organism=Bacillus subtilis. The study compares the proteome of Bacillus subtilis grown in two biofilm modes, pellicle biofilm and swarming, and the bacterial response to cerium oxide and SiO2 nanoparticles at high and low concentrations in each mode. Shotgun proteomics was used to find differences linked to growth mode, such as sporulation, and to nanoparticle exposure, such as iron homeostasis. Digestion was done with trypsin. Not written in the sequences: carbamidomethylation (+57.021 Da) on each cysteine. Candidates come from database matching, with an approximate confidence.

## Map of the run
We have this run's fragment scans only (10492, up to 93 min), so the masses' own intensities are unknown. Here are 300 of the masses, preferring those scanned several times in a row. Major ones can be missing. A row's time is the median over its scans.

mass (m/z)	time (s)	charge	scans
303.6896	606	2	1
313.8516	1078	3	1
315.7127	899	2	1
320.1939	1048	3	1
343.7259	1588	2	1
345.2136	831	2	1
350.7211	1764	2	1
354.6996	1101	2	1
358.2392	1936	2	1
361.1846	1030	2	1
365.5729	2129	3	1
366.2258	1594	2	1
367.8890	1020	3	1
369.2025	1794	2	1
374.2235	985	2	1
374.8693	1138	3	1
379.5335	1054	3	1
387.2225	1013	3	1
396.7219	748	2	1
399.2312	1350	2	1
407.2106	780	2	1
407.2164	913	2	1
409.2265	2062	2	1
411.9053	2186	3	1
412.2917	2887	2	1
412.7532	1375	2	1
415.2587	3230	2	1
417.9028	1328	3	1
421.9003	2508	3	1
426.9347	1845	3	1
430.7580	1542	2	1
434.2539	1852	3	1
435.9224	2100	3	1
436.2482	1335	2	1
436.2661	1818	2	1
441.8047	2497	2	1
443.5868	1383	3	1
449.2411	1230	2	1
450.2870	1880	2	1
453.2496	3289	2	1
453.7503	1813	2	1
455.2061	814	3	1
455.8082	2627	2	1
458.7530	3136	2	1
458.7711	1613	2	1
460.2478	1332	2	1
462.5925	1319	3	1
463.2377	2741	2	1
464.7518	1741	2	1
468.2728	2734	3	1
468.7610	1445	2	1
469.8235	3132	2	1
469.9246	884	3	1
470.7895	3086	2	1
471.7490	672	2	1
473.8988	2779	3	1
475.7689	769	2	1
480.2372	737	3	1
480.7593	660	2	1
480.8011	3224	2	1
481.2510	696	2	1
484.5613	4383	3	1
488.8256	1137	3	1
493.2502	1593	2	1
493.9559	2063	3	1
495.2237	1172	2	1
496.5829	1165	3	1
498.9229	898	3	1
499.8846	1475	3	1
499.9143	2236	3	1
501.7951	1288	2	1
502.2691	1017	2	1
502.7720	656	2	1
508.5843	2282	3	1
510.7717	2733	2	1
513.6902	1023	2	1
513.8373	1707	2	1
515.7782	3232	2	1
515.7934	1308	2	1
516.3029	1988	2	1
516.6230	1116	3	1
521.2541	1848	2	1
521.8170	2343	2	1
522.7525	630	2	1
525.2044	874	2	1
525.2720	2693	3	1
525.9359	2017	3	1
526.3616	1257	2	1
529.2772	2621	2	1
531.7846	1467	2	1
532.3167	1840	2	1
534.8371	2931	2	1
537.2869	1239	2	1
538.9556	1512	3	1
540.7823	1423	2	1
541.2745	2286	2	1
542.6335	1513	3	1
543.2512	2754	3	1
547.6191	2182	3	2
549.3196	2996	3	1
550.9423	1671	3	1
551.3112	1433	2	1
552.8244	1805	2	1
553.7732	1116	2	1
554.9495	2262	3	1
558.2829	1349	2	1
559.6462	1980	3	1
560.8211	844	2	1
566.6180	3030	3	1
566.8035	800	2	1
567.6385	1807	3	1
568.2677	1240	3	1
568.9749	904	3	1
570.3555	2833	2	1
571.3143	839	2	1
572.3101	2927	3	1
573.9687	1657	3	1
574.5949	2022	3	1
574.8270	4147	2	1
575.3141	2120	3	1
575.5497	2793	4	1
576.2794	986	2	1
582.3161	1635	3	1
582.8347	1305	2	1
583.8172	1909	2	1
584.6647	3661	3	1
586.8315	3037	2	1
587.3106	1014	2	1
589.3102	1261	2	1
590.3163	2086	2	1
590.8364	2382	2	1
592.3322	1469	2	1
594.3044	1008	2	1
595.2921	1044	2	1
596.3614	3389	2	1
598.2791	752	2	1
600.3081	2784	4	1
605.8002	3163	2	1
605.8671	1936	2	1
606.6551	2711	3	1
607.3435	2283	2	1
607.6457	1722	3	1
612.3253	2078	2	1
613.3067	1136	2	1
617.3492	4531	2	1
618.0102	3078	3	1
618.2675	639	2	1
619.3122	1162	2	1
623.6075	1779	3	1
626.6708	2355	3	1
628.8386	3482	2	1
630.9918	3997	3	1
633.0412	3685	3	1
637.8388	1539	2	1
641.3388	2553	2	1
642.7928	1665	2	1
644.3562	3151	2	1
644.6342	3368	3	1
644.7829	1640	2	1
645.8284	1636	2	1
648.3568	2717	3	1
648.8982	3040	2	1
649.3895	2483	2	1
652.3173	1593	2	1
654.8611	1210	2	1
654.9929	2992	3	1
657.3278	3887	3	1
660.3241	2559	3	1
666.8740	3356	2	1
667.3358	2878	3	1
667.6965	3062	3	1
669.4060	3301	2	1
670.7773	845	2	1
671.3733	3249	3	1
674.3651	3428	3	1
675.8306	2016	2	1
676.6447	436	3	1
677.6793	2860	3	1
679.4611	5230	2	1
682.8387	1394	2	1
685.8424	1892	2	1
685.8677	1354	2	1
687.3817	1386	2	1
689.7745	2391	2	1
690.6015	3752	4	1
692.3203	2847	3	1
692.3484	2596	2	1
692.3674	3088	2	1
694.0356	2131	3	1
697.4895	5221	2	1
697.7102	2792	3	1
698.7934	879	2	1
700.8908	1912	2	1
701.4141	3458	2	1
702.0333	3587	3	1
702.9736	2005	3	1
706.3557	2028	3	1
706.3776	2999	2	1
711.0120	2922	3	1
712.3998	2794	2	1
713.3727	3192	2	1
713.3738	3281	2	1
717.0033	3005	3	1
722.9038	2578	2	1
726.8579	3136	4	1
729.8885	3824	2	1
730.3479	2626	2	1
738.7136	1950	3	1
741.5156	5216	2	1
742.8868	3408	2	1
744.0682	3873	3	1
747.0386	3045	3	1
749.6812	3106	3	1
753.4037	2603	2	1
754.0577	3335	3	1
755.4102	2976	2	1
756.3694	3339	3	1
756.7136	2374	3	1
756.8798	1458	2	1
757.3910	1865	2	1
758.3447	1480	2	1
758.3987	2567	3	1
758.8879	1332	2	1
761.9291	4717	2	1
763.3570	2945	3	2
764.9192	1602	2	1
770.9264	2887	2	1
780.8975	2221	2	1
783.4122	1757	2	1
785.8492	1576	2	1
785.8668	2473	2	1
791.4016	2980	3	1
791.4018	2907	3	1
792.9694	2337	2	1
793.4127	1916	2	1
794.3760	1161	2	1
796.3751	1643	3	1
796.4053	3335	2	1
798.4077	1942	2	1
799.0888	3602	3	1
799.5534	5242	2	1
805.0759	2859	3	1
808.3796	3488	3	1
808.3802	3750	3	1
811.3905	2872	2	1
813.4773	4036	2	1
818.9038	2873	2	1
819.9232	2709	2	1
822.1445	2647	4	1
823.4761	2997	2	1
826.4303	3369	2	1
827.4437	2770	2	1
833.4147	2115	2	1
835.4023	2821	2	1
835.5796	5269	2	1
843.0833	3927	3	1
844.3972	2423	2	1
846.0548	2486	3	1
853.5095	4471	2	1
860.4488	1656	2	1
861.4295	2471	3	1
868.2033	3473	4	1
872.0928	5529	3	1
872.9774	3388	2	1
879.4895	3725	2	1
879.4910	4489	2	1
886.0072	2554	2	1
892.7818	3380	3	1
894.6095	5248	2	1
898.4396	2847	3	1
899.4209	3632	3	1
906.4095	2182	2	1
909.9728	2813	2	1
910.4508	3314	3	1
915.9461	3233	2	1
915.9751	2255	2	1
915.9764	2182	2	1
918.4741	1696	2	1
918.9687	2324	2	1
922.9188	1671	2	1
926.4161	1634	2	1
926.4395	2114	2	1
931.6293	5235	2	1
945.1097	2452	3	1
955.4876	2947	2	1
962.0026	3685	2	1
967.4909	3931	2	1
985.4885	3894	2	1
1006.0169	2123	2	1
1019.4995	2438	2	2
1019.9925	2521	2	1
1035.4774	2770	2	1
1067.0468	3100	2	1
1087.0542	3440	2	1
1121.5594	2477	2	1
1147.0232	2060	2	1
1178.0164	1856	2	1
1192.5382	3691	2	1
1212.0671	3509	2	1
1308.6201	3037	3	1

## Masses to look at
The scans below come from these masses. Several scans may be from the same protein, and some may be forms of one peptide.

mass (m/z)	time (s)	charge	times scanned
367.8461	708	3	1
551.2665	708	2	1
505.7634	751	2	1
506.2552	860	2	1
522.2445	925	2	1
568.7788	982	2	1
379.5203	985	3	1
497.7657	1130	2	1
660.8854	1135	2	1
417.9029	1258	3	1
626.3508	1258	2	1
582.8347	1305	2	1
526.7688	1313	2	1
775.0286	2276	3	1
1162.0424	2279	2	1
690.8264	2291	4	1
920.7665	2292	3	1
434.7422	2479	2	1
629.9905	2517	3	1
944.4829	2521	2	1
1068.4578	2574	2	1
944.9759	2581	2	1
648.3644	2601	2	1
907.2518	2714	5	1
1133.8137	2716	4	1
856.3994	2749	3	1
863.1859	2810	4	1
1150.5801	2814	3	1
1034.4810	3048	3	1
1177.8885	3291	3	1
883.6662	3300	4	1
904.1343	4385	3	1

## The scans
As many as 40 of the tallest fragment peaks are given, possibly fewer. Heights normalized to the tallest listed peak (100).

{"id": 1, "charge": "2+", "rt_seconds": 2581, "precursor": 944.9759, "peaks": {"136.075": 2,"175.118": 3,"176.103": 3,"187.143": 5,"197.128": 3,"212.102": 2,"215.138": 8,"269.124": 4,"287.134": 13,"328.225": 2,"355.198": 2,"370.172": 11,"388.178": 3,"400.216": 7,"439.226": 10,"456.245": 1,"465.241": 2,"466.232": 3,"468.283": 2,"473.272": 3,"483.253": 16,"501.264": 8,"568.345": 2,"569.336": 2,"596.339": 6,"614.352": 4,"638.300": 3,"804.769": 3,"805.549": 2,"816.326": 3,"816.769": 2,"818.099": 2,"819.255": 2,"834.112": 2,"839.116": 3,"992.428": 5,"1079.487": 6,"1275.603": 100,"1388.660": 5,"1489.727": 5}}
Annotation:
* 175.118 = y1
* 439.226 = y3
* 992.428 = y8
* 1079.487 = y9
* 1275.603 = y11
* 638.300 = y11++
* 1388.660 = y12
* 1489.727 = y13
* 215.138 = b2
* 400.216 = b4
* 501.264 = b5
* 614.352 = b6
* 197.128 = b2-H2O
* 483.253 = b5-H2O
* 596.339 = b6-H2O
* 187.143 = a2
* 473.272 = a5
* 269.124 = internal TGQ-H2O
* 287.134 = internal TGQ
* 388.178 = internal TGQT
* 136.075 = imm Y
Candidate: ITGQTIPVSGAYFN(deam)YTR - high, 95%
Source protein: Putative aldehyde dehydrogenase DhaS (dhaS, O34660)

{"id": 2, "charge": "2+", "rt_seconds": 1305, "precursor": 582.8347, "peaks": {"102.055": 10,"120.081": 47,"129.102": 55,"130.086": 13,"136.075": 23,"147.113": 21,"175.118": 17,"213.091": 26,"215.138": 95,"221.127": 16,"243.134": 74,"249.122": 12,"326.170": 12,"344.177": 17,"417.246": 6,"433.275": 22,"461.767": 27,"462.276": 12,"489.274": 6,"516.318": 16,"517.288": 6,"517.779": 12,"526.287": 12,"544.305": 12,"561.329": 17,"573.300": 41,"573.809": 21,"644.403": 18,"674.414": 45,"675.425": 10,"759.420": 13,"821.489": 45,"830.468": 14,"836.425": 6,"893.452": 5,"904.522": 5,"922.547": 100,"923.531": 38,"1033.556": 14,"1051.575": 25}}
Annotation:
* 147.113 = y1
* 433.275 = y4
* 561.329 = y5
* 674.414 = y6
* 821.489 = y7
* 922.547 = y8
* 461.767 = y8++
* 1051.575 = y9
* 526.287 = y9++
* 243.134 = b2
* 344.177 = b3
* 129.102 = y1-H2O
* 130.086 = y1-NH3
* 544.305 = y5-NH3
* 904.522 = y8-H2O
* 1033.556 = y9-H2O
* 517.288 = y9-H2O++
* 517.779 = y9-NH3++
* 326.170 = b3-H2O
* 215.138 = a2
* 221.127 = internal TF-CO
* 249.122 = internal TF
* 102.055 = imm E
* 120.081 = imm F
Candidate: LETFLQGTKK - very high, 99%
Source protein: Putative aldehyde dehydrogenase DhaS (dhaS, O34660)

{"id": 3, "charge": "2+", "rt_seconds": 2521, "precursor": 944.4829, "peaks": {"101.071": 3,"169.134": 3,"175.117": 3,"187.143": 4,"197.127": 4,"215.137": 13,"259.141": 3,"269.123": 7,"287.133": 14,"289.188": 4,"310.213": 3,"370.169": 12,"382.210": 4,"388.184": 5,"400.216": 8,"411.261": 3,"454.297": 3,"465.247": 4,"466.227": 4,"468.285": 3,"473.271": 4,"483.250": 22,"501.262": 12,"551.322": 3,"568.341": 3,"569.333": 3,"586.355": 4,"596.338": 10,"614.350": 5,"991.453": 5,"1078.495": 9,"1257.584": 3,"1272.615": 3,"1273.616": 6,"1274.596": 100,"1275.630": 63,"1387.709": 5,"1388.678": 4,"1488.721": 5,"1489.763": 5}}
Against scan 1, the neutral mass is about 0.99 Da lighter. Shared peaks include scan 1's b2, b4, b5, b6 and y1. Shifted by that mass: scan 1's y8 to 991.453, y9 to 1078.495, y11 to 1274.596, y13 to 1488.721.
Annotation:
* 175.117 = y1
* 991.453 = y8
* 1078.495 = y9
* 1274.596 = y11
* 1387.709 = y12
* 1488.721 = y13
* 215.137 = b2
* 400.216 = b4
* 501.262 = b5
* 614.350 = b6
* 259.141 = y2-NH3
* 1257.584 = y11-NH3
* 197.127 = b2-H2O
* 382.210 = b4-H2O
* 483.250 = b5-H2O
* 596.338 = b6-H2O
* 187.143 = a2
* 473.271 = a5
* 586.355 = a6
* 269.123 = internal TGQ-H2O
* 287.133 = internal TGQ
* 310.213 = internal IPV
* 101.071 = imm Q
Candidate: ITGQTIPVSGAYFNYTR - high, 90%
Source protein: Putative aldehyde dehydrogenase DhaS (dhaS, O34660)

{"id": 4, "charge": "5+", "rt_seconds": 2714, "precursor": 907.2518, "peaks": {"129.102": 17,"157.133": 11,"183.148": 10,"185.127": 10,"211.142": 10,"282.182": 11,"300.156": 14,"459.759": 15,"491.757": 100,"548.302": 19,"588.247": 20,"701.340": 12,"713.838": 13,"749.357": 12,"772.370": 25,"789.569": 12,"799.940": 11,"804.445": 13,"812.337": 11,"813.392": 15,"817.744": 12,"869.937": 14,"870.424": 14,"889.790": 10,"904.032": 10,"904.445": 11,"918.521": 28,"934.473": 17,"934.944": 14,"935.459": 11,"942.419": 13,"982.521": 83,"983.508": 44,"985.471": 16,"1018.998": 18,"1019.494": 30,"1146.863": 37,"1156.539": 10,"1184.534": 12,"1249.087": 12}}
Annotation:
* 588.247 = y4
* 701.340 = y5
* 772.370 = y6
* 982.521 = y8
* 491.757 = y8++
* 548.302 = y9++
* 1018.998 = y18++
* 817.744 = y22+++
* 870.424 = y38^5
* 185.127 = b2
* 300.156 = b3
* 713.838 = b12++
* 749.357 = b13++
* 813.392 = b14++
* 869.937 = b15++
* 934.473 = b16++
* 459.759 = y8-CH4SO++
* 157.133 = a2
* 183.148 = internal PI-CO
* 211.142 = internal PI
* 282.182 = internal PLA
* 1019.494 = y18++ isotope
Candidate: LADLM(ox)EEHKTELAQLETLDNGKPINETTNGDIPLAIEHM(ox)R - high, 90%
Source protein: Putative aldehyde dehydrogenase DhaS (dhaS, O34660)

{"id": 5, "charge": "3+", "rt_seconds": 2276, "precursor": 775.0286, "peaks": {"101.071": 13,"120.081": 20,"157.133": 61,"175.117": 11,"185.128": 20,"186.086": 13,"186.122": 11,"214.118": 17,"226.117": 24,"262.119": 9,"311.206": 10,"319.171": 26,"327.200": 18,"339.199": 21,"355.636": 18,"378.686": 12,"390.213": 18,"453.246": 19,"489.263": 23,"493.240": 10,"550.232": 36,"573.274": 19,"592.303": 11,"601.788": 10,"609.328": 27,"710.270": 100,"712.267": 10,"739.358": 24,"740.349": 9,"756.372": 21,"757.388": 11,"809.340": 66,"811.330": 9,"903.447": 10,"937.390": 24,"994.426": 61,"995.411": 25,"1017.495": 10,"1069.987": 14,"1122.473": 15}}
Annotation:
* 175.117 = y1
* 319.171 = y3
* 390.213 = y4
* 550.232 = y5
* 710.270 = y6
* 355.636 = y6++
* 809.340 = y7
* 937.390 = y8
* 994.426 = y9
* 1122.473 = y10
* 1069.987 = y20++
* 185.128 = b2
* 339.199 = b4
* 157.133 = a2
* 311.206 = a4
* 186.086 = internal QG
* 226.117 = internal PGA
* 262.119 = internal FN
* 453.246 = internal PGALN
* 101.071 = imm Q
* 120.081 = imm F
Candidate: AIPGALNGVM(ox)FNQGQVCCAGSR - very high, 99%
Source protein: Putative aldehyde dehydrogenase DhaS (dhaS, O34660)

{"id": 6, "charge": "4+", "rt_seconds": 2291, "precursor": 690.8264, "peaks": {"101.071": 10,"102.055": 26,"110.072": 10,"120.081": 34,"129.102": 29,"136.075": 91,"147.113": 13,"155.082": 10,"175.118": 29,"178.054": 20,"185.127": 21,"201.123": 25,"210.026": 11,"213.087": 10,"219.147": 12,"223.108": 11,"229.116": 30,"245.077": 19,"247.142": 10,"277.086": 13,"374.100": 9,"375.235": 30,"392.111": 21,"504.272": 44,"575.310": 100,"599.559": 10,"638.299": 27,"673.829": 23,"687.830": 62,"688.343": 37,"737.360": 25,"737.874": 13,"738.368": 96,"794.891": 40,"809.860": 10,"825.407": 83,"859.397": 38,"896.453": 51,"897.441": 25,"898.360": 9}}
Annotation:
* 175.118 = y1
* 375.235 = y3
* 504.272 = y4
* 575.310 = y5
* 738.368 = y6
* 825.407 = y7
* 896.453 = y8
* 247.142 = b2
* 638.299 = b10++
* 687.830 = b11++
* 737.360 = b12++
* 794.891 = b13++
* 859.397 = b14++
* 219.147 = a2
* 201.123 = internal SL
* 229.116 = internal EV
* 245.077 = internal DE
* 374.100 = internal DEM(ox)-H2O
* 392.111 = internal DEM(ox)
* 101.071 = imm Q
* 102.055 = imm E
* 110.072 = imm H
* 120.081 = imm F
* 136.075 = imm Y
Candidate: VFIHKDQYDEVVDEM(ox)ASYAESLR - very high, 99%
Source protein: Putative aldehyde dehydrogenase DhaS (dhaS, O34660)

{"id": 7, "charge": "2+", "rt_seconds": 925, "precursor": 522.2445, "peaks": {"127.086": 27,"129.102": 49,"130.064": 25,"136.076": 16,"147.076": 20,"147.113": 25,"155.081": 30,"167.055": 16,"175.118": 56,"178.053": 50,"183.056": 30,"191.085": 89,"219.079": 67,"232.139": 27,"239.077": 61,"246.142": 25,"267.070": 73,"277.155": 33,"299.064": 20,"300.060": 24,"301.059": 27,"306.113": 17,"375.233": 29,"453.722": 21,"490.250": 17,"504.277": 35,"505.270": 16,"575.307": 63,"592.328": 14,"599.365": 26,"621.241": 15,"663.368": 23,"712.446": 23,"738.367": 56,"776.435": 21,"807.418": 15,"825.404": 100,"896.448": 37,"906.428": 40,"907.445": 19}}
Relative to scan 6, the neutral mass is about 1716.80 Da lighter. The peaks in common include scan 6's y1, y3, y4, y5, y6, y7 and y8.
Annotation:
* 175.118 = y1
* 375.233 = y3
* 504.277 = y4
* 575.307 = y5
* 738.367 = y6
* 825.404 = y7
* 896.448 = y8
* 219.079 = b2
* 306.113 = b3
* 155.081 = b2-CH4SO
* 191.085 = a2
* 136.076 = imm Y
Candidate: M(ox)ASYAESLR - very high, 99%
Source protein: Putative aldehyde dehydrogenase DhaS (dhaS, O34660)

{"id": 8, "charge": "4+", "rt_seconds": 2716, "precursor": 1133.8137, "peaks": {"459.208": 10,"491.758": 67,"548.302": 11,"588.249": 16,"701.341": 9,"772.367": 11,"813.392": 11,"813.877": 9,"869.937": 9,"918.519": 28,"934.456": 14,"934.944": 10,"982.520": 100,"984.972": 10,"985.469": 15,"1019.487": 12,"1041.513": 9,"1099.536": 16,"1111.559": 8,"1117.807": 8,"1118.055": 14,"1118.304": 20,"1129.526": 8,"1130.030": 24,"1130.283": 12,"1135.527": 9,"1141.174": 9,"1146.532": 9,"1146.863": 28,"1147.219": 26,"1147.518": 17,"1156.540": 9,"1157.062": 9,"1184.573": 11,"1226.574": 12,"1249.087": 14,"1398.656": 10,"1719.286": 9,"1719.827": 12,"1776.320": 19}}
Same neutral mass as scan 4, at another charge and at about the same time. Shared peaks include that scan's b15++, b16++, y4, y5, y6, y8, y8++ and y9++.
Annotation:
* 459.208 = y3
* 588.249 = y4
* 701.341 = y5
* 772.367 = y6
* 982.520 = y8
* 491.758 = y8++
* 548.302 = y9++
* 1111.559 = y20++
* 1184.573 = b10
* 813.392 = b14++
* 869.937 = b15++
* 934.456 = b16++
* 984.972 = b17++
* 1041.513 = b18++
* 1719.286 = b31++
* 1146.532 = b31+++
* 1147.518 = b20-NH3++
* 1117.807 = parent-CH4SO++++
* 985.469 = b17++ isotope
* 1118.055 = parent-CH4SO++++ isotope
* 1118.304 = parent-CH4SO++++ 2nd isotope
* 1146.863 = b31+++ isotope
Candidate: LADLM(ox)EEHKTELAQLETLDNGKPINETTNGDIPLAIEHM(ox)R - high, 90%
Source protein: Putative aldehyde dehydrogenase DhaS (dhaS, O34660)

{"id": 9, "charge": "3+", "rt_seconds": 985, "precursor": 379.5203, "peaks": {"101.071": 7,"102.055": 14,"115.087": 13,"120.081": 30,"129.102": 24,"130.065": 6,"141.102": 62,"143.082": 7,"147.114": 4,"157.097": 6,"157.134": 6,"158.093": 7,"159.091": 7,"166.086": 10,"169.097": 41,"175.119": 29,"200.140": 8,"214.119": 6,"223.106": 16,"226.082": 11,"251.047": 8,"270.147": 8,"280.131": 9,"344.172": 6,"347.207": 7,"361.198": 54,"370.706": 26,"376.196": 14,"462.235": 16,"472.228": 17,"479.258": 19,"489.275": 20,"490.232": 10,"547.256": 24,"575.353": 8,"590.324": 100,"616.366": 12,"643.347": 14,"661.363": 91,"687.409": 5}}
Annotation:
* 175.119 = y1
* 361.198 = y2
* 547.256 = y4
* 200.140 = b2
* 347.207 = b3
* 462.235 = b4
* 158.093 = y1-NH3
* 344.172 = y2-NH3
* 472.228 = y3-H2O
* 223.106 = b4-NH3++
* 101.071 = imm Q
* 102.055 = imm E
* 120.081 = imm F
* 159.091 = imm W
Candidate: KAFDQGEWR - very high, 99%
Source protein: Putative aldehyde dehydrogenase DhaS (dhaS, O34660)

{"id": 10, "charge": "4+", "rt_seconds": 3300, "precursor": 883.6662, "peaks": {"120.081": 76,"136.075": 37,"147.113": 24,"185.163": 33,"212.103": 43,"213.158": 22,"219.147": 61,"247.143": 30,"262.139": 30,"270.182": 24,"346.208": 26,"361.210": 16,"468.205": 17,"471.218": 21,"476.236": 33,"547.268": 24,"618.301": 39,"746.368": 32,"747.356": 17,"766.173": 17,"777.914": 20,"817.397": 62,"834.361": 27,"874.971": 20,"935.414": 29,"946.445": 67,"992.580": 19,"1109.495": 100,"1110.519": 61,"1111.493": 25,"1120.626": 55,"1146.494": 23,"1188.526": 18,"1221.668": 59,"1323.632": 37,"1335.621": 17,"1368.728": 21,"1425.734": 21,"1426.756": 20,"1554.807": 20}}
Annotation:
* 147.113 = y1
* 262.139 = y2
* 361.210 = y3
* 476.236 = y4
* 547.268 = y5
* 618.301 = y6
* 746.368 = y7
* 817.397 = y8
* 946.445 = y9
* 1109.495 = y10
* 1323.632 = y12
* 247.143 = b2
* 219.147 = a2
* 212.103 = internal PN
* 471.218 = internal PSASGA
* 120.081 = imm F
* 136.075 = imm Y
Candidate: FVPSASGATFDTPNPATGETLM(ox)TLYEAQAADVDK - high, 90%
Source protein: Putative aldehyde dehydrogenase DhaS (dhaS, O34660)

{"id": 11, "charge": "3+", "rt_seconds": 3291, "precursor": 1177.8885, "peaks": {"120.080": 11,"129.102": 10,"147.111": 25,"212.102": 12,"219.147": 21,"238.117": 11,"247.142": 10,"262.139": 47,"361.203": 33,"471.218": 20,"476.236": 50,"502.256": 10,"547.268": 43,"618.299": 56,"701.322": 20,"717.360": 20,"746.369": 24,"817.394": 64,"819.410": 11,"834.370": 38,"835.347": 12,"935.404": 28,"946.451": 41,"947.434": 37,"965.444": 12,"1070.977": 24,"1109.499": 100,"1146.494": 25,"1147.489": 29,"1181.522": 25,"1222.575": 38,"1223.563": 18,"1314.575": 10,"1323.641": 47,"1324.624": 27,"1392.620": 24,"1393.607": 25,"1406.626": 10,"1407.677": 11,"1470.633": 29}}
The same neutral mass as scan 10, at another charge and at about the same time. Shared peaks include scan 10's y4, y5, y6, y7, y8, y9, y10 and y12.
Annotation:
* 147.111 = y1
* 262.139 = y2
* 361.203 = y3
* 476.236 = y4
* 547.268 = y5
* 618.299 = y6
* 746.369 = y7
* 817.394 = y8
* 946.451 = y9
* 1109.499 = y10
* 1222.575 = y11
* 1323.641 = y12
* 247.142 = b2
* 502.256 = b5
* 717.360 = b8
* 1181.522 = b12
* 1392.620 = b14
* 129.102 = y1-H2O
* 219.147 = a2
* 212.102 = internal PN
* 471.218 = internal PSASGA
* 120.080 = imm F
Candidate: FVPSASGATFDTPNPATGETLM(ox)TLYEAQAADVDK - high, 90%
Source protein: Putative aldehyde dehydrogenase DhaS (dhaS, O34660)

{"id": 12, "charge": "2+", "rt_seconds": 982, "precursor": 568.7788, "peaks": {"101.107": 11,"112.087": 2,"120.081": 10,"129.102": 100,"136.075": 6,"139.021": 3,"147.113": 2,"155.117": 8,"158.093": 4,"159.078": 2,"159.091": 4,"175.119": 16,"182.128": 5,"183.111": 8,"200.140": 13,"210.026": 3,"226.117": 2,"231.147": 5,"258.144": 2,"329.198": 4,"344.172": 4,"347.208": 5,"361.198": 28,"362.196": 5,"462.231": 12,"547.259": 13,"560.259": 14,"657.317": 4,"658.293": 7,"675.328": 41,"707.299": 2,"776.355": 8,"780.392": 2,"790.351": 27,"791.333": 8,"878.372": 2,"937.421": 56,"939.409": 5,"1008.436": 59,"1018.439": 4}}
Same neutral mass as scan 9, at another charge and at about the same time. The peaks in common include scan 9's b2, b3, b4, y1, y2 and y4.
Annotation:
* 175.119 = y1
* 361.198 = y2
* 547.259 = y4
* 675.328 = y5
* 790.351 = y6
* 937.421 = y7
* 1008.436 = y8
* 200.140 = b2
* 347.208 = b3
* 462.231 = b4
* 776.355 = b7
* 158.093 = y1-NH3
* 344.172 = y2-NH3
* 657.317 = y5-H2O
* 658.293 = y5-NH3
* 182.128 = b2-H2O
* 183.111 = b2-NH3
* 329.198 = b3-H2O
* 101.107 = a1
* 560.259 = parent-NH3++
* 112.087 = imm R-NH3
* 120.081 = imm F
* 159.091 = imm W
Candidate: KAFDQGEWR - very high, 99%
Source protein: Putative aldehyde dehydrogenase DhaS (dhaS, O34660)

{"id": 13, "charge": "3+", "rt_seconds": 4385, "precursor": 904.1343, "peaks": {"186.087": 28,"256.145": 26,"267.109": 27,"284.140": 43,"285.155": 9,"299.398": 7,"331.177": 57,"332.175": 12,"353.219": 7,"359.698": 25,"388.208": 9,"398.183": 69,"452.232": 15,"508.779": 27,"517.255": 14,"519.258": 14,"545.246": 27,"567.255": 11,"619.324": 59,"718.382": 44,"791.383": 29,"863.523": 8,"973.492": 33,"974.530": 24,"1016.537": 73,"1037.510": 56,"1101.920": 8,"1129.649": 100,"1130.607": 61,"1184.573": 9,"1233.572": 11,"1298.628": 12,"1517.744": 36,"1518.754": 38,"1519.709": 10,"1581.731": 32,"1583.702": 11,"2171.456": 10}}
Annotation:
* 567.255 = y4
* 1037.510 = y8
* 519.258 = y8++
* 1184.573 = y9
* 1298.628 = y10
* 1581.731 = y12
* 791.383 = y12++
* 267.109 = b2
* 619.324 = b6
* 718.382 = b7
* 359.698 = b7++
* 388.208 = b8++
* 452.232 = b9++
* 1016.537 = b10
* 508.779 = b10++
* 1129.649 = b11
* 186.087 = internal GQ
* 256.145 = internal PW-CO
* 284.140 = internal PW
* 285.155 = internal VGQ
* 353.219 = internal PVGV
* 398.183 = internal PWN
* 545.246 = internal PWNF
Candidate: HEPVGVVGQIIPWNFPLLM(ox)AMW(diox)K - low, 50%; else HEPVGVVGQIIPWNFPLLM(ox)AM(diox)WK - very low, 35%
Localization is not certain.
Source protein: Putative aldehyde dehydrogenase DhaS (dhaS, O34660)

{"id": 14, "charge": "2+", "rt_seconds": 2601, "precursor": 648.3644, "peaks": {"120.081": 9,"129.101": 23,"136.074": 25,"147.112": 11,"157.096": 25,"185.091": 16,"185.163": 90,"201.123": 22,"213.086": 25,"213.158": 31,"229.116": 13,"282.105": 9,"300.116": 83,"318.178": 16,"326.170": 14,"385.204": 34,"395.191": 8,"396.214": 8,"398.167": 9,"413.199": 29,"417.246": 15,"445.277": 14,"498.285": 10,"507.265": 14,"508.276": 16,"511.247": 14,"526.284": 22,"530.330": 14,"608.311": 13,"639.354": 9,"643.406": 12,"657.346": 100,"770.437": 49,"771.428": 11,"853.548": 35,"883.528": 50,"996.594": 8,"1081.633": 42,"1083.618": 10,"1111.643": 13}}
Annotation:
* 147.112 = y1
* 445.277 = y4
* 657.346 = y6
* 770.437 = y7
* 883.528 = y8
* 996.594 = y9
* 1111.643 = y10
* 185.091 = b2
* 300.116 = b3
* 413.199 = b4
* 526.284 = b5
* 129.101 = y1-H2O
* 282.105 = b3-H2O
* 395.191 = b4-H2O
* 508.276 = b5-H2O
* 157.096 = a2
* 385.204 = a4
* 639.354 = parent-H2O++
* 201.123 = internal N(deam)I-CO
* 213.086 = internal PN(deam)
* 229.116 = internal N(deam)I
* 326.170 = internal PN(deam)I
* 398.167 = internal PDAN
* 511.247 = internal PDANL
Candidate: SPN(deam)ILLPDANLK - very high, 99%
Source protein: Putative aldehyde dehydrogenase DhaS (dhaS, O34660)

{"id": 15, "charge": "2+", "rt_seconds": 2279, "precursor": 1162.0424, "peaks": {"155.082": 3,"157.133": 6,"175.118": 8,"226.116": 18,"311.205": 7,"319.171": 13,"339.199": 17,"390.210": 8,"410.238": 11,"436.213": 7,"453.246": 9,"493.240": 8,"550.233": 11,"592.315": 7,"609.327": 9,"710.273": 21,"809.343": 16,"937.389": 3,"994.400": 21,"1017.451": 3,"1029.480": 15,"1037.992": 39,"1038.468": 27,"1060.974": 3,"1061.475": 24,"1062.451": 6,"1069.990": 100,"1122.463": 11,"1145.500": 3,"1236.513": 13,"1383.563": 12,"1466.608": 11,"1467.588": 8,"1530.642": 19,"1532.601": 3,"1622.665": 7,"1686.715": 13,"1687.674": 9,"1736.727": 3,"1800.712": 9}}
Same neutral mass as scan 5, in a different charge state and at about the same time. Shared peaks include that scan's y3, y4, y5, y6, y7, y8, y10 and y20++.
Annotation:
* 175.118 = y1
* 319.171 = y3
* 390.210 = y4
* 550.233 = y5
* 710.273 = y6
* 809.343 = y7
* 937.389 = y8
* 994.400 = y9
* 1122.463 = y10
* 1236.513 = y11
* 1383.563 = y12
* 1530.642 = y13
* 1686.715 = y15
* 1069.990 = y20++
* 339.199 = b4
* 410.238 = b5
* 1060.974 = y20-H2O++
* 1061.475 = y20-NH3++
* 157.133 = a2
* 311.205 = a4
* 155.082 = internal PG
* 226.116 = internal PGA
* 453.246 = internal PGALN
Candidate: AIPGALNGVM(ox)FNQGQVCCAGSR - very high, 99%
Source protein: Putative aldehyde dehydrogenase DhaS (dhaS, O34660)

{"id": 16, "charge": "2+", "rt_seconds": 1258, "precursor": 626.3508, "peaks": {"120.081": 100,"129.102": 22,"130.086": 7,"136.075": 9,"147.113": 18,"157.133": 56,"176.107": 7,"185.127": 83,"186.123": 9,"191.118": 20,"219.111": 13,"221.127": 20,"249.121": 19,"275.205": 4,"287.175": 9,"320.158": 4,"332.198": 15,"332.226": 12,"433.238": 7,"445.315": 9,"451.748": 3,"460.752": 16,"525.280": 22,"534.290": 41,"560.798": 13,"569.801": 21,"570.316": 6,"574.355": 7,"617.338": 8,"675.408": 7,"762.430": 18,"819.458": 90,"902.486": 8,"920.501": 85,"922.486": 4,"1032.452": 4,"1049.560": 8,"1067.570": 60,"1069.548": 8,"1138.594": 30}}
Annotation:
* 147.113 = y1
* 275.205 = y2
* 332.226 = y3
* 445.315 = y4
* 574.355 = y5
* 675.408 = y6
* 762.430 = y7
* 819.458 = y8
* 920.501 = y9
* 460.752 = y9++
* 1067.570 = y10
* 534.290 = y10++
* 1138.594 = y11
* 569.801 = y11++
* 185.127 = b2
* 332.198 = b3
* 433.238 = b4
* 129.102 = y1-H2O
* 130.086 = y1-NH3
* 902.486 = y9-H2O
* 451.748 = y9-H2O++
* 1049.560 = y10-H2O
* 525.280 = y10-H2O++
* 560.798 = y11-H2O++
* 157.133 = a2
* 617.338 = parent-H2O++
* 186.123 = internal GK
* 191.118 = internal AF-CO
* 219.111 = internal AF
* 221.127 = internal FT-CO
* 249.121 = internal FT
* 320.158 = internal AFT
* 120.081 = imm F
Candidate: IAFTGSTEIGKK - very high, 99%
Source protein: Putative aldehyde dehydrogenase DhaS (dhaS, O34660)

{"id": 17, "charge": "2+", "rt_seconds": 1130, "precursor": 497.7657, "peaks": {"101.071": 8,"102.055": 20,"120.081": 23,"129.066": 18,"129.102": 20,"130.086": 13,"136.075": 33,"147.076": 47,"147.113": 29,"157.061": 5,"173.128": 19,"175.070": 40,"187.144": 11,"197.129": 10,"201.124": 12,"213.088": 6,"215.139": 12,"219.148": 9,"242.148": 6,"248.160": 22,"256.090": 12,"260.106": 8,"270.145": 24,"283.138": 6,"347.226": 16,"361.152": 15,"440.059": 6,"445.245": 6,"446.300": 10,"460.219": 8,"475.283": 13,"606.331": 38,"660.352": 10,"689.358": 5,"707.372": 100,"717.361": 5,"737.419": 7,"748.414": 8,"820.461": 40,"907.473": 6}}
Annotation:
* 147.113 = y1
* 248.160 = y2
* 347.226 = y3
* 475.283 = y4
* 606.331 = y5
* 707.372 = y6
* 820.461 = y7
* 175.070 = b2
* 129.102 = y1-H2O
* 130.086 = y1-NH3
* 689.358 = y6-H2O
* 445.245 = y8-H2O++
* 157.061 = b2-H2O
* 270.145 = b3-H2O
* 147.076 = a2
* 173.128 = internal SL-CO
* 187.144 = internal LT-CO
* 197.129 = internal LT-H2O
* 201.124 = internal SL
* 215.139 = internal LT
* 260.106 = internal MQ
* 361.152 = internal TMQ
* 460.219 = internal TMQV
* 101.071 = imm Q
Candidate: SSLTMQVTK - very high, 99%
Source protein: Putative aldehyde dehydrogenase DhaS (dhaS, O34660)

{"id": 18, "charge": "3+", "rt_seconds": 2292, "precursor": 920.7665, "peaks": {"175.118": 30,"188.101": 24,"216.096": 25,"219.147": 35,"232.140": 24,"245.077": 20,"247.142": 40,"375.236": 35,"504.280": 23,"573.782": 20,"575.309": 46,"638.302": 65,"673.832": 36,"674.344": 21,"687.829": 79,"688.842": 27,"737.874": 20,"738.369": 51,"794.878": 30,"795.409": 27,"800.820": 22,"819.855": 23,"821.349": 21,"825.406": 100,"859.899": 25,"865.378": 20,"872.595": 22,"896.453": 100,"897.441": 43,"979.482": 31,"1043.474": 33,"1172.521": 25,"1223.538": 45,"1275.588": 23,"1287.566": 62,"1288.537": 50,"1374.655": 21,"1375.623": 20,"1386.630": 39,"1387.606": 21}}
Same neutral mass as scan 6, in a different charge state and at about the same time. Shared peaks include that scan's b13++, y1, y3, y4, y5, y6, y7 and y8.
Annotation:
* 175.118 = y1
* 375.236 = y3
* 504.280 = y4
* 575.309 = y5
* 738.369 = y6
* 825.406 = y7
* 896.453 = y8
* 1043.474 = y9
* 1172.521 = y10
* 1287.566 = y11
* 1386.630 = y12
* 865.378 = y15++
* 247.142 = b2
* 573.782 = b9++
* 1275.588 = b10
* 638.302 = b10++
* 1374.655 = b11
* 687.829 = b11++
* 794.878 = b13++
* 979.482 = y9-CH4SO
* 219.147 = a2
* 245.077 = internal DE
Candidate: VFIHKDQYDEVVDEM(ox)ASYAESLR - very high, 99%
Source protein: Putative aldehyde dehydrogenase DhaS (dhaS, O34660)

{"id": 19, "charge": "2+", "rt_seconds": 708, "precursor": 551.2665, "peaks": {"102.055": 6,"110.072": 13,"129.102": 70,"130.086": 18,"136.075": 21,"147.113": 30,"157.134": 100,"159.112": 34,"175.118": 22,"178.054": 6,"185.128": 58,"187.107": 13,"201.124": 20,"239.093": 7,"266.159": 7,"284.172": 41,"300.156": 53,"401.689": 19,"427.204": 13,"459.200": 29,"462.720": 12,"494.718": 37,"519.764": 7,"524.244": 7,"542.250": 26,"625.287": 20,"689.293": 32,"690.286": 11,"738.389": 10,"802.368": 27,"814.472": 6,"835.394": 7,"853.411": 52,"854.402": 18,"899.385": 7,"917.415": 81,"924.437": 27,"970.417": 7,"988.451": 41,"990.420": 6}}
Annotation:
* 147.113 = y1
* 284.172 = y2
* 542.250 = y4
* 689.293 = y5
* 802.368 = y6
* 401.689 = y6++
* 917.415 = y7
* 459.200 = y7++
* 988.451 = y8
* 494.718 = y8++
* 185.128 = b2
* 300.156 = b3
* 129.102 = y1-H2O
* 130.086 = y1-NH3
* 266.159 = y2-H2O
* 524.244 = y4-H2O
* 899.385 = y7-H2O
* 427.204 = y7-CH4SO++
* 924.437 = y8-CH4SO
* 970.417 = y8-H2O
* 157.134 = a2
* 102.055 = imm E
* 110.072 = imm H
Candidate: LADLM(ox)EEHK - very high, 99%
Source protein: Putative aldehyde dehydrogenase DhaS (dhaS, O34660)

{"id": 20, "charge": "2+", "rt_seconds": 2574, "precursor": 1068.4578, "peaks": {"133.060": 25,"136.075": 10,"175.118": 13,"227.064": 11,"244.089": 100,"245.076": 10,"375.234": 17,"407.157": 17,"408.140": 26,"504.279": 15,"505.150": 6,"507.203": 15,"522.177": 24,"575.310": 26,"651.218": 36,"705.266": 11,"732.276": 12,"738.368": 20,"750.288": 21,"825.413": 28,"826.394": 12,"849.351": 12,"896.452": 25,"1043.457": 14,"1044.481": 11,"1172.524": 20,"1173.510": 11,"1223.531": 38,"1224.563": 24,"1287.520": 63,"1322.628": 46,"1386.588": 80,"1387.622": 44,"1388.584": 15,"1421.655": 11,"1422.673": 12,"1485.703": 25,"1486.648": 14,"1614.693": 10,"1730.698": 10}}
Compared with scan 6, this peptide measures about 624.38 Da lighter. Recurring here: scan 6's y1, y3, y4, y5, y6, y7 and y8.
Annotation:
* 175.118 = y1
* 375.234 = y3
* 504.279 = y4
* 575.310 = y5
* 738.368 = y6
* 825.413 = y7
* 896.452 = y8
* 1043.457 = y9
* 1172.524 = y10
* 1287.520 = y11
* 1386.588 = y12
* 1485.703 = y13
* 1614.693 = y14
* 244.089 = b2
* 407.157 = b3
* 522.177 = b4
* 651.218 = b5
* 750.288 = b6
* 849.351 = b7
* 227.064 = b2-NH3
* 505.150 = b4-NH3
* 732.276 = b6-H2O
* 245.076 = internal DE
* 408.140 = internal YDE
* 507.203 = internal YDEV
* 136.075 = imm Y
Candidate: DQYDEVVDEM(ox)ASYAESLR - very high, 99%
Source protein: Putative aldehyde dehydrogenase DhaS (dhaS, O34660)

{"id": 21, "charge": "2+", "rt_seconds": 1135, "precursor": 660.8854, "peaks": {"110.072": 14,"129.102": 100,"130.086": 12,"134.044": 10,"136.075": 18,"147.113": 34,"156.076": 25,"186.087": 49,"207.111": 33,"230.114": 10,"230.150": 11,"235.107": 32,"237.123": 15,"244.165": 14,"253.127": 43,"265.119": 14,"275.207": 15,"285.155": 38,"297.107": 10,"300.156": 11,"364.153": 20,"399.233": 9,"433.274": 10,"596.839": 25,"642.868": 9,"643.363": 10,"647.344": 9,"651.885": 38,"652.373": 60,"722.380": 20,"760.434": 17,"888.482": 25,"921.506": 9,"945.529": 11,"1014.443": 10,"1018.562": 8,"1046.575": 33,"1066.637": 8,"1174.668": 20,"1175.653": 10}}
Compared with scan 2, this peptide measures about 156.10 Da heavier. Shared peaks include that scan's y1 and y4. Moved by the same mass: scan 2's b2 to 399.233 (b3 here).
Annotation:
* 147.113 = y1
* 275.207 = y2
* 433.274 = y4
* 399.233 = b3
* 647.344 = b5
* 760.434 = b6
* 888.482 = b7
* 945.529 = b8
* 1046.575 = b9
* 1174.668 = b10
* 129.102 = y1-H2O
* 130.086 = y1-NH3
* 1018.562 = a9
* 651.885 = parent-H2O++
* 652.373 = parent-NH3++
Candidate: RLETFLQGTKK - very high, 99%
Source protein: Putative aldehyde dehydrogenase DhaS (dhaS, O34660)

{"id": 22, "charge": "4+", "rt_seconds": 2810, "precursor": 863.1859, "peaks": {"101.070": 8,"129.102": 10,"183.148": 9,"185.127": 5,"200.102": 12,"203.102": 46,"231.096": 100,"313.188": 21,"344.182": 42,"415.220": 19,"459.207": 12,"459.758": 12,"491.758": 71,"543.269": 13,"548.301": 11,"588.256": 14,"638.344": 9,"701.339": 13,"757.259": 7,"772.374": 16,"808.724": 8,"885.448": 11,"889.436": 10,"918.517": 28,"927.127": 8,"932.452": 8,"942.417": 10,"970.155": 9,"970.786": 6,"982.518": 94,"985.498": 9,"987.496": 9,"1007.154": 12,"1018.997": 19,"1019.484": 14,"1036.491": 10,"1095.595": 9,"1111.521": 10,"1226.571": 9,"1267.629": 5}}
Relative to scan 4, the neutral mass is about 1082.51 Da lighter. Recurring here: that scan's y4, y5, y6, y8, y8++, y9++ and y18++.
Annotation:
* 459.207 = y3
* 588.256 = y4
* 701.339 = y5
* 772.374 = y6
* 885.448 = y7
* 982.518 = y8
* 491.758 = y8++
* 1095.595 = y9
* 548.301 = y9++
* 1267.629 = y11
* 1018.997 = y18++
* 231.096 = b2
* 344.182 = b3
* 415.220 = b4
* 543.269 = b5
* 918.517 = y8-CH4SO
* 459.758 = y8-CH4SO++
* 638.344 = b6-H2O
* 203.102 = a2
* 185.127 = internal LA
* 200.102 = internal AQ
* 313.188 = internal LAQ
* 101.070 = imm Q
Candidate: TELAQLETLDNGKPINETTNGDIPLAIEHM(ox)R - high, 90%
Source protein: Putative aldehyde dehydrogenase DhaS (dhaS, O34660)

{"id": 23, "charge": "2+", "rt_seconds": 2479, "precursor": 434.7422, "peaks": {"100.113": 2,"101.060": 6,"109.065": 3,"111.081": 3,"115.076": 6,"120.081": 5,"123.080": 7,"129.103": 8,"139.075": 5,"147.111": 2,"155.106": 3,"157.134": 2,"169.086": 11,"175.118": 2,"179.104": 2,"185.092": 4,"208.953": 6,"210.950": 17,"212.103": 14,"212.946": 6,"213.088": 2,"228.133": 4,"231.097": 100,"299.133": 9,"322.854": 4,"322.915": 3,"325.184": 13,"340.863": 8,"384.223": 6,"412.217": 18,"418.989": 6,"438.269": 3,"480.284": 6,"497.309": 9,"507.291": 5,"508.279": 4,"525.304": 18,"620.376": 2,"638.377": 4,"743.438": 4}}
Annotation:
* 231.097 = y2
* 185.092 = b2
* 299.133 = b3
* 412.217 = b4
* 525.304 = b5
* 638.377 = b6
* 213.088 = y2-H2O
* 507.291 = b5-H2O
* 508.279 = b5-NH3
* 620.376 = b6-H2O
* 384.223 = a4
* 497.309 = a5
* 212.103 = internal PN
* 228.133 = internal NI
* 325.184 = internal PNI
* 438.269 = internal PNIL
Candidate: SPNILLPD - very high, 98%
Source protein: Putative aldehyde dehydrogenase DhaS (dhaS, O34660)

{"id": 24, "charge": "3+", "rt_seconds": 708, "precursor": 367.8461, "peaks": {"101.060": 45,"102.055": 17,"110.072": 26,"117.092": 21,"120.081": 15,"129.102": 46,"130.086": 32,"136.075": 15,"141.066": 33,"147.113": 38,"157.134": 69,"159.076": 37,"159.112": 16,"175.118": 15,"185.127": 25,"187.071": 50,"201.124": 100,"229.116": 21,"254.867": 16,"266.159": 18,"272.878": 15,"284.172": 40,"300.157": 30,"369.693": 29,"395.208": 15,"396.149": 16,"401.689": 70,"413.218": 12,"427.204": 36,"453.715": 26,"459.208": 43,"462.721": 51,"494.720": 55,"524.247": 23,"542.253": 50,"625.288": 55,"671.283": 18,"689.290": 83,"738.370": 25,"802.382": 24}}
The same neutral mass as scan 19, at another charge and at about the same time. Recurring here: that scan's y1, y2, y4, y5, y6, y6++, y7++ and y8++.
Annotation:
* 147.113 = y1
* 284.172 = y2
* 413.218 = y3
* 542.253 = y4
* 689.290 = y5
* 802.382 = y6
* 401.689 = y6++
* 459.208 = y7++
* 494.720 = y8++
* 185.127 = b2
* 300.157 = b3
* 129.102 = y1-H2O
* 130.086 = y1-NH3
* 266.159 = y2-H2O
* 395.208 = y3-H2O
* 524.247 = y4-H2O
* 671.283 = y5-H2O
* 369.693 = y6-CH4SO++
* 427.204 = y7-CH4SO++
* 462.721 = y8-CH4SO++
* 157.134 = a2
* 159.076 = internal AD-CO
* 187.071 = internal AD
* 201.124 = internal DL-CO
* 229.116 = internal DL
* 396.149 = internal EEH
* 102.055 = imm E
* 110.072 = imm H
Candidate: LADLM(ox)EEHK - very high, 99%
Source protein: Putative aldehyde dehydrogenase DhaS (dhaS, O34660)

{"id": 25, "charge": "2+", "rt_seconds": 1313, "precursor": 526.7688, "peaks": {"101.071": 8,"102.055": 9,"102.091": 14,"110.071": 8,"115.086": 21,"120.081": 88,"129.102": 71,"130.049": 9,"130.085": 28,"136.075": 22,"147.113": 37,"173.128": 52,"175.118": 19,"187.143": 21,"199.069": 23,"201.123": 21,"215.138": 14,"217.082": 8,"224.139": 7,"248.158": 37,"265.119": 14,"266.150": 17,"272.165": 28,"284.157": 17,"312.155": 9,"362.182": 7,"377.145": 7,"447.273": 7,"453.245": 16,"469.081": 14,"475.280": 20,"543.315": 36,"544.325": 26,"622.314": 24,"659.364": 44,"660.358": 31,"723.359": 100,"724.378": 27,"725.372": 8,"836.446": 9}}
Compared with scan 17, this peptide measures about 58.01 Da heavier. Shared peaks include that scan's y1, y2 and y4.
Annotation:
* 147.113 = y1
* 248.158 = y2
* 475.280 = y4
* 622.314 = y5
* 723.359 = y6
* 362.182 = y6++
* 836.446 = y7
* 130.049 = b1
* 217.082 = b2
* 129.102 = y1-H2O
* 130.085 = y1-NH3
* 659.364 = y6-CH4SO
* 453.245 = y8-H2O++
* 199.069 = b2-H2O
* 312.155 = b3-H2O
* 102.055 = a1
* 377.145 = internal TM(ox)Q
* 101.071 = imm Q
Candidate: (ac)-SSLTM(ox)QVTK - very high, 99%
Source protein: Putative aldehyde dehydrogenase DhaS (dhaS, O34660)

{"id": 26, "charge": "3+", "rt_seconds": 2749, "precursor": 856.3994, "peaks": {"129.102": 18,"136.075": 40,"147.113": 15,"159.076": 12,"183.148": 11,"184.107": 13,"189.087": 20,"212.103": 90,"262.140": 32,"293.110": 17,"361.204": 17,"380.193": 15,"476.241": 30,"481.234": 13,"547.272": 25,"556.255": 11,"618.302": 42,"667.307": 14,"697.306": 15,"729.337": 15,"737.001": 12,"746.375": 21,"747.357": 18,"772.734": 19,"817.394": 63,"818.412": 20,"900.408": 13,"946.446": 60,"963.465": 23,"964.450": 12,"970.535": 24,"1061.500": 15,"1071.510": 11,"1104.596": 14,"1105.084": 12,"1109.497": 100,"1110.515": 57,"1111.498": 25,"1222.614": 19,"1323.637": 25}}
Compared with scan 10, this peptide measures about 964.46 Da lighter. Recurring here: scan 10's y4, y5, y6, y7, y8, y9, y10 and y12.
Annotation:
* 147.113 = y1
* 262.140 = y2
* 361.204 = y3
* 476.241 = y4
* 547.272 = y5
* 618.302 = y6
* 746.375 = y7
* 817.394 = y8
* 946.446 = y9
* 1109.497 = y10
* 1222.614 = y11
* 1323.637 = y12
* 697.306 = b7
* 129.102 = y1-H2O
* 729.337 = y7-NH3
* 1061.500 = y20-H2O++
* 189.087 = a2
* 159.076 = internal TG
* 184.107 = internal PN-CO
* 212.103 = internal PN
* 293.110 = internal YE
* 380.193 = internal PNPA
* 136.075 = imm Y
Candidate: DTPNPATGETLM(ox)TLYEAQAADVDK - very high, 98%
Source protein: Putative aldehyde dehydrogenase DhaS (dhaS, O34660)

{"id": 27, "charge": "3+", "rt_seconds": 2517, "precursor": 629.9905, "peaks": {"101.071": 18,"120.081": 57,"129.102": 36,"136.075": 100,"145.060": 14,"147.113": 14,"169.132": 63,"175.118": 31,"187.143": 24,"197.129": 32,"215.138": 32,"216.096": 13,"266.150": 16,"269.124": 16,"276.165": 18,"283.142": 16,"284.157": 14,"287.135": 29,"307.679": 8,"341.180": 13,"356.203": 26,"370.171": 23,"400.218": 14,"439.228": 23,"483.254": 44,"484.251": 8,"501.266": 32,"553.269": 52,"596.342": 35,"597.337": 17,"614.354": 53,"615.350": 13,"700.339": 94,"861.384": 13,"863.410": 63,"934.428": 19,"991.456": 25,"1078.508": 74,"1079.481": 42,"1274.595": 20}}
Same neutral mass as scan 3, in a different charge state and at about the same time. Recurring here: that scan's b2, b4, b5, b6, y1, y8 and y11.
Annotation:
* 175.118 = y1
* 276.165 = y2
* 439.228 = y3
* 553.269 = y4
* 700.339 = y5
* 863.410 = y6
* 934.428 = y7
* 991.456 = y8
* 1274.595 = y11
* 215.138 = b2
* 400.218 = b4
* 501.266 = b5
* 614.354 = b6
* 197.129 = b2-H2O
* 483.254 = b5-H2O
* 596.342 = b6-H2O
* 187.143 = a2
* 145.060 = internal SG
* 216.096 = internal SGA
* 266.150 = internal PVS-H2O
* 269.124 = internal TGQ-H2O
* 284.157 = internal PVS
* 287.135 = internal TGQ
* 341.180 = internal PVSG
* 101.071 = imm Q
* 120.081 = imm F
* 136.075 = imm Y
Candidate: ITGQTIPVSGAYFNYTR - very high, 99%
Source protein: Putative aldehyde dehydrogenase DhaS (dhaS, O34660)

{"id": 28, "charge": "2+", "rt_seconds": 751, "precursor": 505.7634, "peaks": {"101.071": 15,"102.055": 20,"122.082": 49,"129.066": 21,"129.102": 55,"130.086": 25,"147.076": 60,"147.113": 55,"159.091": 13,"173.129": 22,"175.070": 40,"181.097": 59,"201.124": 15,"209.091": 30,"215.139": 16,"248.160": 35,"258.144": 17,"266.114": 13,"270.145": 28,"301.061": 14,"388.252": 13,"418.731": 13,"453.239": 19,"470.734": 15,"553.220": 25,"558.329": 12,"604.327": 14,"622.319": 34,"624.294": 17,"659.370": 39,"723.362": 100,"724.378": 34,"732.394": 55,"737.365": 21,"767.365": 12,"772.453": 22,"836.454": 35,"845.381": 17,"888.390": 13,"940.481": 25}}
Compared with scan 17, this peptide measures about 16.00 Da heavier. Shared peaks include that scan's b2, y1 and y2. Moved by the same mass: scan 17's y5 to 622.319, y6 to 723.362, y7 to 836.454.
Annotation:
* 147.113 = y1
* 248.160 = y2
* 622.319 = y5
* 723.362 = y6
* 836.454 = y7
* 418.731 = y7++
* 175.070 = b2
* 129.102 = y1-H2O
* 130.086 = y1-NH3
* 659.370 = y6-CH4SO
* 772.453 = y7-CH4SO
* 453.239 = y8-H2O++
* 270.145 = b3-H2O
* 147.076 = a2
* 101.071 = imm Q
Candidate: SSLTM(ox)QVTK - very high, 99%
Source protein: Putative aldehyde dehydrogenase DhaS (dhaS, O34660)

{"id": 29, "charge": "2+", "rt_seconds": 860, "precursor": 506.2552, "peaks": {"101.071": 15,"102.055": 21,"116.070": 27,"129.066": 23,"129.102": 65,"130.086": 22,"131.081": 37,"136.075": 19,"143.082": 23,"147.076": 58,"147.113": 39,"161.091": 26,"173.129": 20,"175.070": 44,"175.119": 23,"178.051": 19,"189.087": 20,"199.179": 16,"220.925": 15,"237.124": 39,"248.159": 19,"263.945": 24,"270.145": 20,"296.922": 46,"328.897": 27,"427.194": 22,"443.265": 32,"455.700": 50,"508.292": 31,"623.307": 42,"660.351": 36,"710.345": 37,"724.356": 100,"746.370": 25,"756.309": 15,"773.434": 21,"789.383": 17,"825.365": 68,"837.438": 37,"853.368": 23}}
Compared with scan 28, the neutral mass is about 0.98 Da heavier. Shared peaks include scan 28's b2, y1 and y2. Moved by the same mass: scan 28's y5 to 623.307, y6 to 724.356, y7 to 837.438.
Annotation:
* 147.113 = y1
* 248.159 = y2
* 623.307 = y5
* 724.356 = y6
* 837.438 = y7
* 175.070 = b2
* 129.102 = y1-H2O
* 130.086 = y1-NH3
* 270.145 = b3-H2O
* 147.076 = a2
Candidate: SSLTM(ox)Q(deam)VTK - high, 95%
Source protein: Putative aldehyde dehydrogenase DhaS (dhaS, O34660)

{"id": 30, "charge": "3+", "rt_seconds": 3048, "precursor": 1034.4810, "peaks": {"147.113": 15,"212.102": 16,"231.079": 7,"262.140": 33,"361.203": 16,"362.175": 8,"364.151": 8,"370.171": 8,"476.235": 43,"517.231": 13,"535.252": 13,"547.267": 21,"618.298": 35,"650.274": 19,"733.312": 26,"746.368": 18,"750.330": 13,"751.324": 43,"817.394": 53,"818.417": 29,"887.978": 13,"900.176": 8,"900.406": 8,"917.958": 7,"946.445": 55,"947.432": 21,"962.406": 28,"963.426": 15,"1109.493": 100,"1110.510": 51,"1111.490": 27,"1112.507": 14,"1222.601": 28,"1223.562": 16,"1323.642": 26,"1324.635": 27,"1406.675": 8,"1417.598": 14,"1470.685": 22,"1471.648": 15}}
Compared with scan 10, the neutral mass is about 430.21 Da lighter. The peaks in common include scan 10's y4, y5, y6, y7, y8, y9, y10 and y12.
Annotation:
* 147.113 = y1
* 262.140 = y2
* 361.203 = y3
* 476.235 = y4
* 547.267 = y5
* 618.298 = y6
* 746.368 = y7
* 817.394 = y8
* 946.445 = y9
* 1109.493 = y10
* 1222.601 = y11
* 1323.642 = y12
* 1470.685 = y13
* 535.252 = b6
* 650.274 = b7
* 751.324 = b8
* 962.406 = b10
* 1417.598 = b15
* 1406.675 = y13-CH4SO
* 370.171 = b5-H2O
* 517.231 = b6-H2O
* 733.312 = b8-H2O
* 1112.507 = b12-H2O
* 212.102 = internal PN
* 362.175 = internal TLM(ox)
* 364.151 = internal TFD
* 1324.635 = y12 isotope
Candidate: ASGATFDTPNPATGETLM(ox)TLYEAQAADVDK - very high, 99%
Source protein: Putative aldehyde dehydrogenase DhaS (dhaS, O34660)

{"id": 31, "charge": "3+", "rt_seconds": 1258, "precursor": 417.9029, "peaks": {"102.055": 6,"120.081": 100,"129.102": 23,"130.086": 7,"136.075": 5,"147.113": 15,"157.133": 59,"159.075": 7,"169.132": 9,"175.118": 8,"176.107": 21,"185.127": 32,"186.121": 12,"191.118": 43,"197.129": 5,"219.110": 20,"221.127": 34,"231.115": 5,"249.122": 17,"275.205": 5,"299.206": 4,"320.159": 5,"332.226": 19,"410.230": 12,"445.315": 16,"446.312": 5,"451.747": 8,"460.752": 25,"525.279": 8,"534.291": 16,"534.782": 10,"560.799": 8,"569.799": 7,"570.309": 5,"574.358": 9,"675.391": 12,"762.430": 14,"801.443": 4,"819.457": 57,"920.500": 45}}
The same neutral mass as scan 16, in a different charge state and at about the same time. Shared peaks include scan 16's y4, y5, y7, y8, y9, y9++, y10++ and y11++.
Annotation:
* 147.113 = y1
* 275.205 = y2
* 332.226 = y3
* 445.315 = y4
* 574.358 = y5
* 675.391 = y6
* 762.430 = y7
* 819.457 = y8
* 410.230 = y8++
* 920.500 = y9
* 460.752 = y9++
* 534.291 = y10++
* 569.799 = y11++
* 185.127 = b2
* 129.102 = y1-H2O
* 130.086 = y1-NH3
* 801.443 = y8-H2O
* 451.747 = y9-H2O++
* 525.279 = y10-H2O++
* 560.799 = y11-H2O++
* 157.133 = a2
* 159.075 = internal TG
* 186.121 = internal GK
* 191.118 = internal AF-CO
* 219.110 = internal AF
* 221.127 = internal FT-CO
* 249.122 = internal FT
* 299.206 = internal IGK
* 320.159 = internal AFT
* 102.055 = imm E
* 120.081 = imm F
Candidate: IAFTGSTEIGKK - very high, 99%
Source protein: Putative aldehyde dehydrogenase DhaS (dhaS, O34660)

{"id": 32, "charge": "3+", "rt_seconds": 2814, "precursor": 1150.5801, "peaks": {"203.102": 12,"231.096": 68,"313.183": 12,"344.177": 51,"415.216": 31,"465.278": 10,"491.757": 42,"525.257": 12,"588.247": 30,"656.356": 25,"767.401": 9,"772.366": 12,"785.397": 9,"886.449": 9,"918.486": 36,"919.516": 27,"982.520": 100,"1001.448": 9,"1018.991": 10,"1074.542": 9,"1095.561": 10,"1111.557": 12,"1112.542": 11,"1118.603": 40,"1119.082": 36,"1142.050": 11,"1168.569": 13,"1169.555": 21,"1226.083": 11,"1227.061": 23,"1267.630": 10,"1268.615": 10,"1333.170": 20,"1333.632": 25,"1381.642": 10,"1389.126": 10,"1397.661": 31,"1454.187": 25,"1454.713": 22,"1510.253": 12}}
Same neutral mass as scan 22, at another charge and at about the same time. Recurring here: that scan's b3, b4, y4, y6, y8, y8++, y11 and y18++.
Annotation:
* 588.247 = y4
* 772.366 = y6
* 982.520 = y8
* 491.757 = y8++
* 1267.630 = y11
* 1018.991 = y18++
* 1111.557 = y20++
* 1168.569 = y21++
* 1226.083 = y22++
* 1333.170 = y24++
* 1397.661 = y25++
* 231.096 = b2
* 344.177 = b3
* 415.216 = b4
* 656.356 = b6
* 785.397 = b7
* 886.449 = b8
* 1074.542 = y19-NH3++
* 525.257 = b5-H2O
* 767.401 = b7-H2O
* 1268.615 = b12-NH3
* 1169.555 = b22-NH3++
* 203.102 = a2
* 313.183 = internal LAQ
Candidate: TELAQLETLDNGKPINETTNGDIPLAIEHM(ox)R - high, 90%
Source protein: Putative aldehyde dehydrogenase DhaS (dhaS, O34660)

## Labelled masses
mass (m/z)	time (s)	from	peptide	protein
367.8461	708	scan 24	LADLM(ox)EEHK	dhaS
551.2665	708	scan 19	LADLM(ox)EEHK	dhaS
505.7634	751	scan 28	SSLTM(ox)QVTK	dhaS
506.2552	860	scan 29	SSLTM(ox)Q(deam)VTK	dhaS
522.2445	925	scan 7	M(ox)ASYAESLR	dhaS
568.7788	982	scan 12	KAFDQGEWR	dhaS
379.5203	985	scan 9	KAFDQGEWR	dhaS
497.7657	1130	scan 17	SSLTMQVTK	dhaS
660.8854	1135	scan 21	RLETFLQGTKK	dhaS
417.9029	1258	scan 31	IAFTGSTEIGKK	dhaS
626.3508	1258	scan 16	IAFTGSTEIGKK	dhaS
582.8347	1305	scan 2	LETFLQGTKK	dhaS
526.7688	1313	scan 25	(ac)-SSLTM(ox)QVTK	dhaS
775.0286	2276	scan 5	AIPGALNGVM(ox)FNQGQVCCAGSR	dhaS
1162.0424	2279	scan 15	AIPGALNGVM(ox)FNQGQVCCAGSR	dhaS
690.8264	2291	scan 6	VFIHKDQYDEVVDEM(ox)ASYAESLR	dhaS
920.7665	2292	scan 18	VFIHKDQYDEVVDEM(ox)ASYAESLR	dhaS
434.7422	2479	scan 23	SPNILLPD	dhaS
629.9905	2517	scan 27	ITGQTIPVSGAYFNYTR	dhaS
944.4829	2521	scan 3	ITGQTIPVSGAYFNYTR	dhaS
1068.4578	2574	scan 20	DQYDEVVDEM(ox)ASYAESLR	dhaS
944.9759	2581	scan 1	ITGQTIPVSGAYFN(deam)YTR	dhaS
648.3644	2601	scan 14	SPN(deam)ILLPDANLK	dhaS
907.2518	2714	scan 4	LADLM(ox)EEHKTELAQLETLDNGKPINETTNGDIPLAIEHM(ox)R	dhaS
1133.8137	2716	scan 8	LADLM(ox)EEHKTELAQLETLDNGKPINETTNGDIPLAIEHM(ox)R	dhaS
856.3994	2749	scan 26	DTPNPATGETLM(ox)TLYEAQAADVDK	dhaS
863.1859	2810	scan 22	TELAQLETLDNGKPINETTNGDIPLAIEHM(ox)R	dhaS
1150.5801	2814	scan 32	TELAQLETLDNGKPINETTNGDIPLAIEHM(ox)R	dhaS
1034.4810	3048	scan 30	ASGATFDTPNPATGETLM(ox)TLYEAQAADVDK	dhaS
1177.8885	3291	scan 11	FVPSASGATFDTPNPATGETLM(ox)TLYEAQAADVDK	dhaS
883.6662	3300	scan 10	FVPSASGATFDTPNPATGETLM(ox)TLYEAQAADVDK	dhaS
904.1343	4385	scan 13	HEPVGVVGQIIPWNFPLLM(ox)AMW(diox)K (site uncertain)	dhaS

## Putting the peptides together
- Scans 1, 2, 3, 4, 5, 6, 7, 8, 9, 10, 11, 12, 13, 14, 15, 16, 17, 18, 19, 20, 21, 22, 23, 24, 25, 26, 27, 28, 29, 30, 31 and 32: 19 peptides of Putative aldehyde dehydrogenase DhaS (dhaS, O34660). These scans cover residues 2-21, 28-61, 68-76, 90-129, 138-177, 240-251, 271-282 and 284-328 of its 495 residues.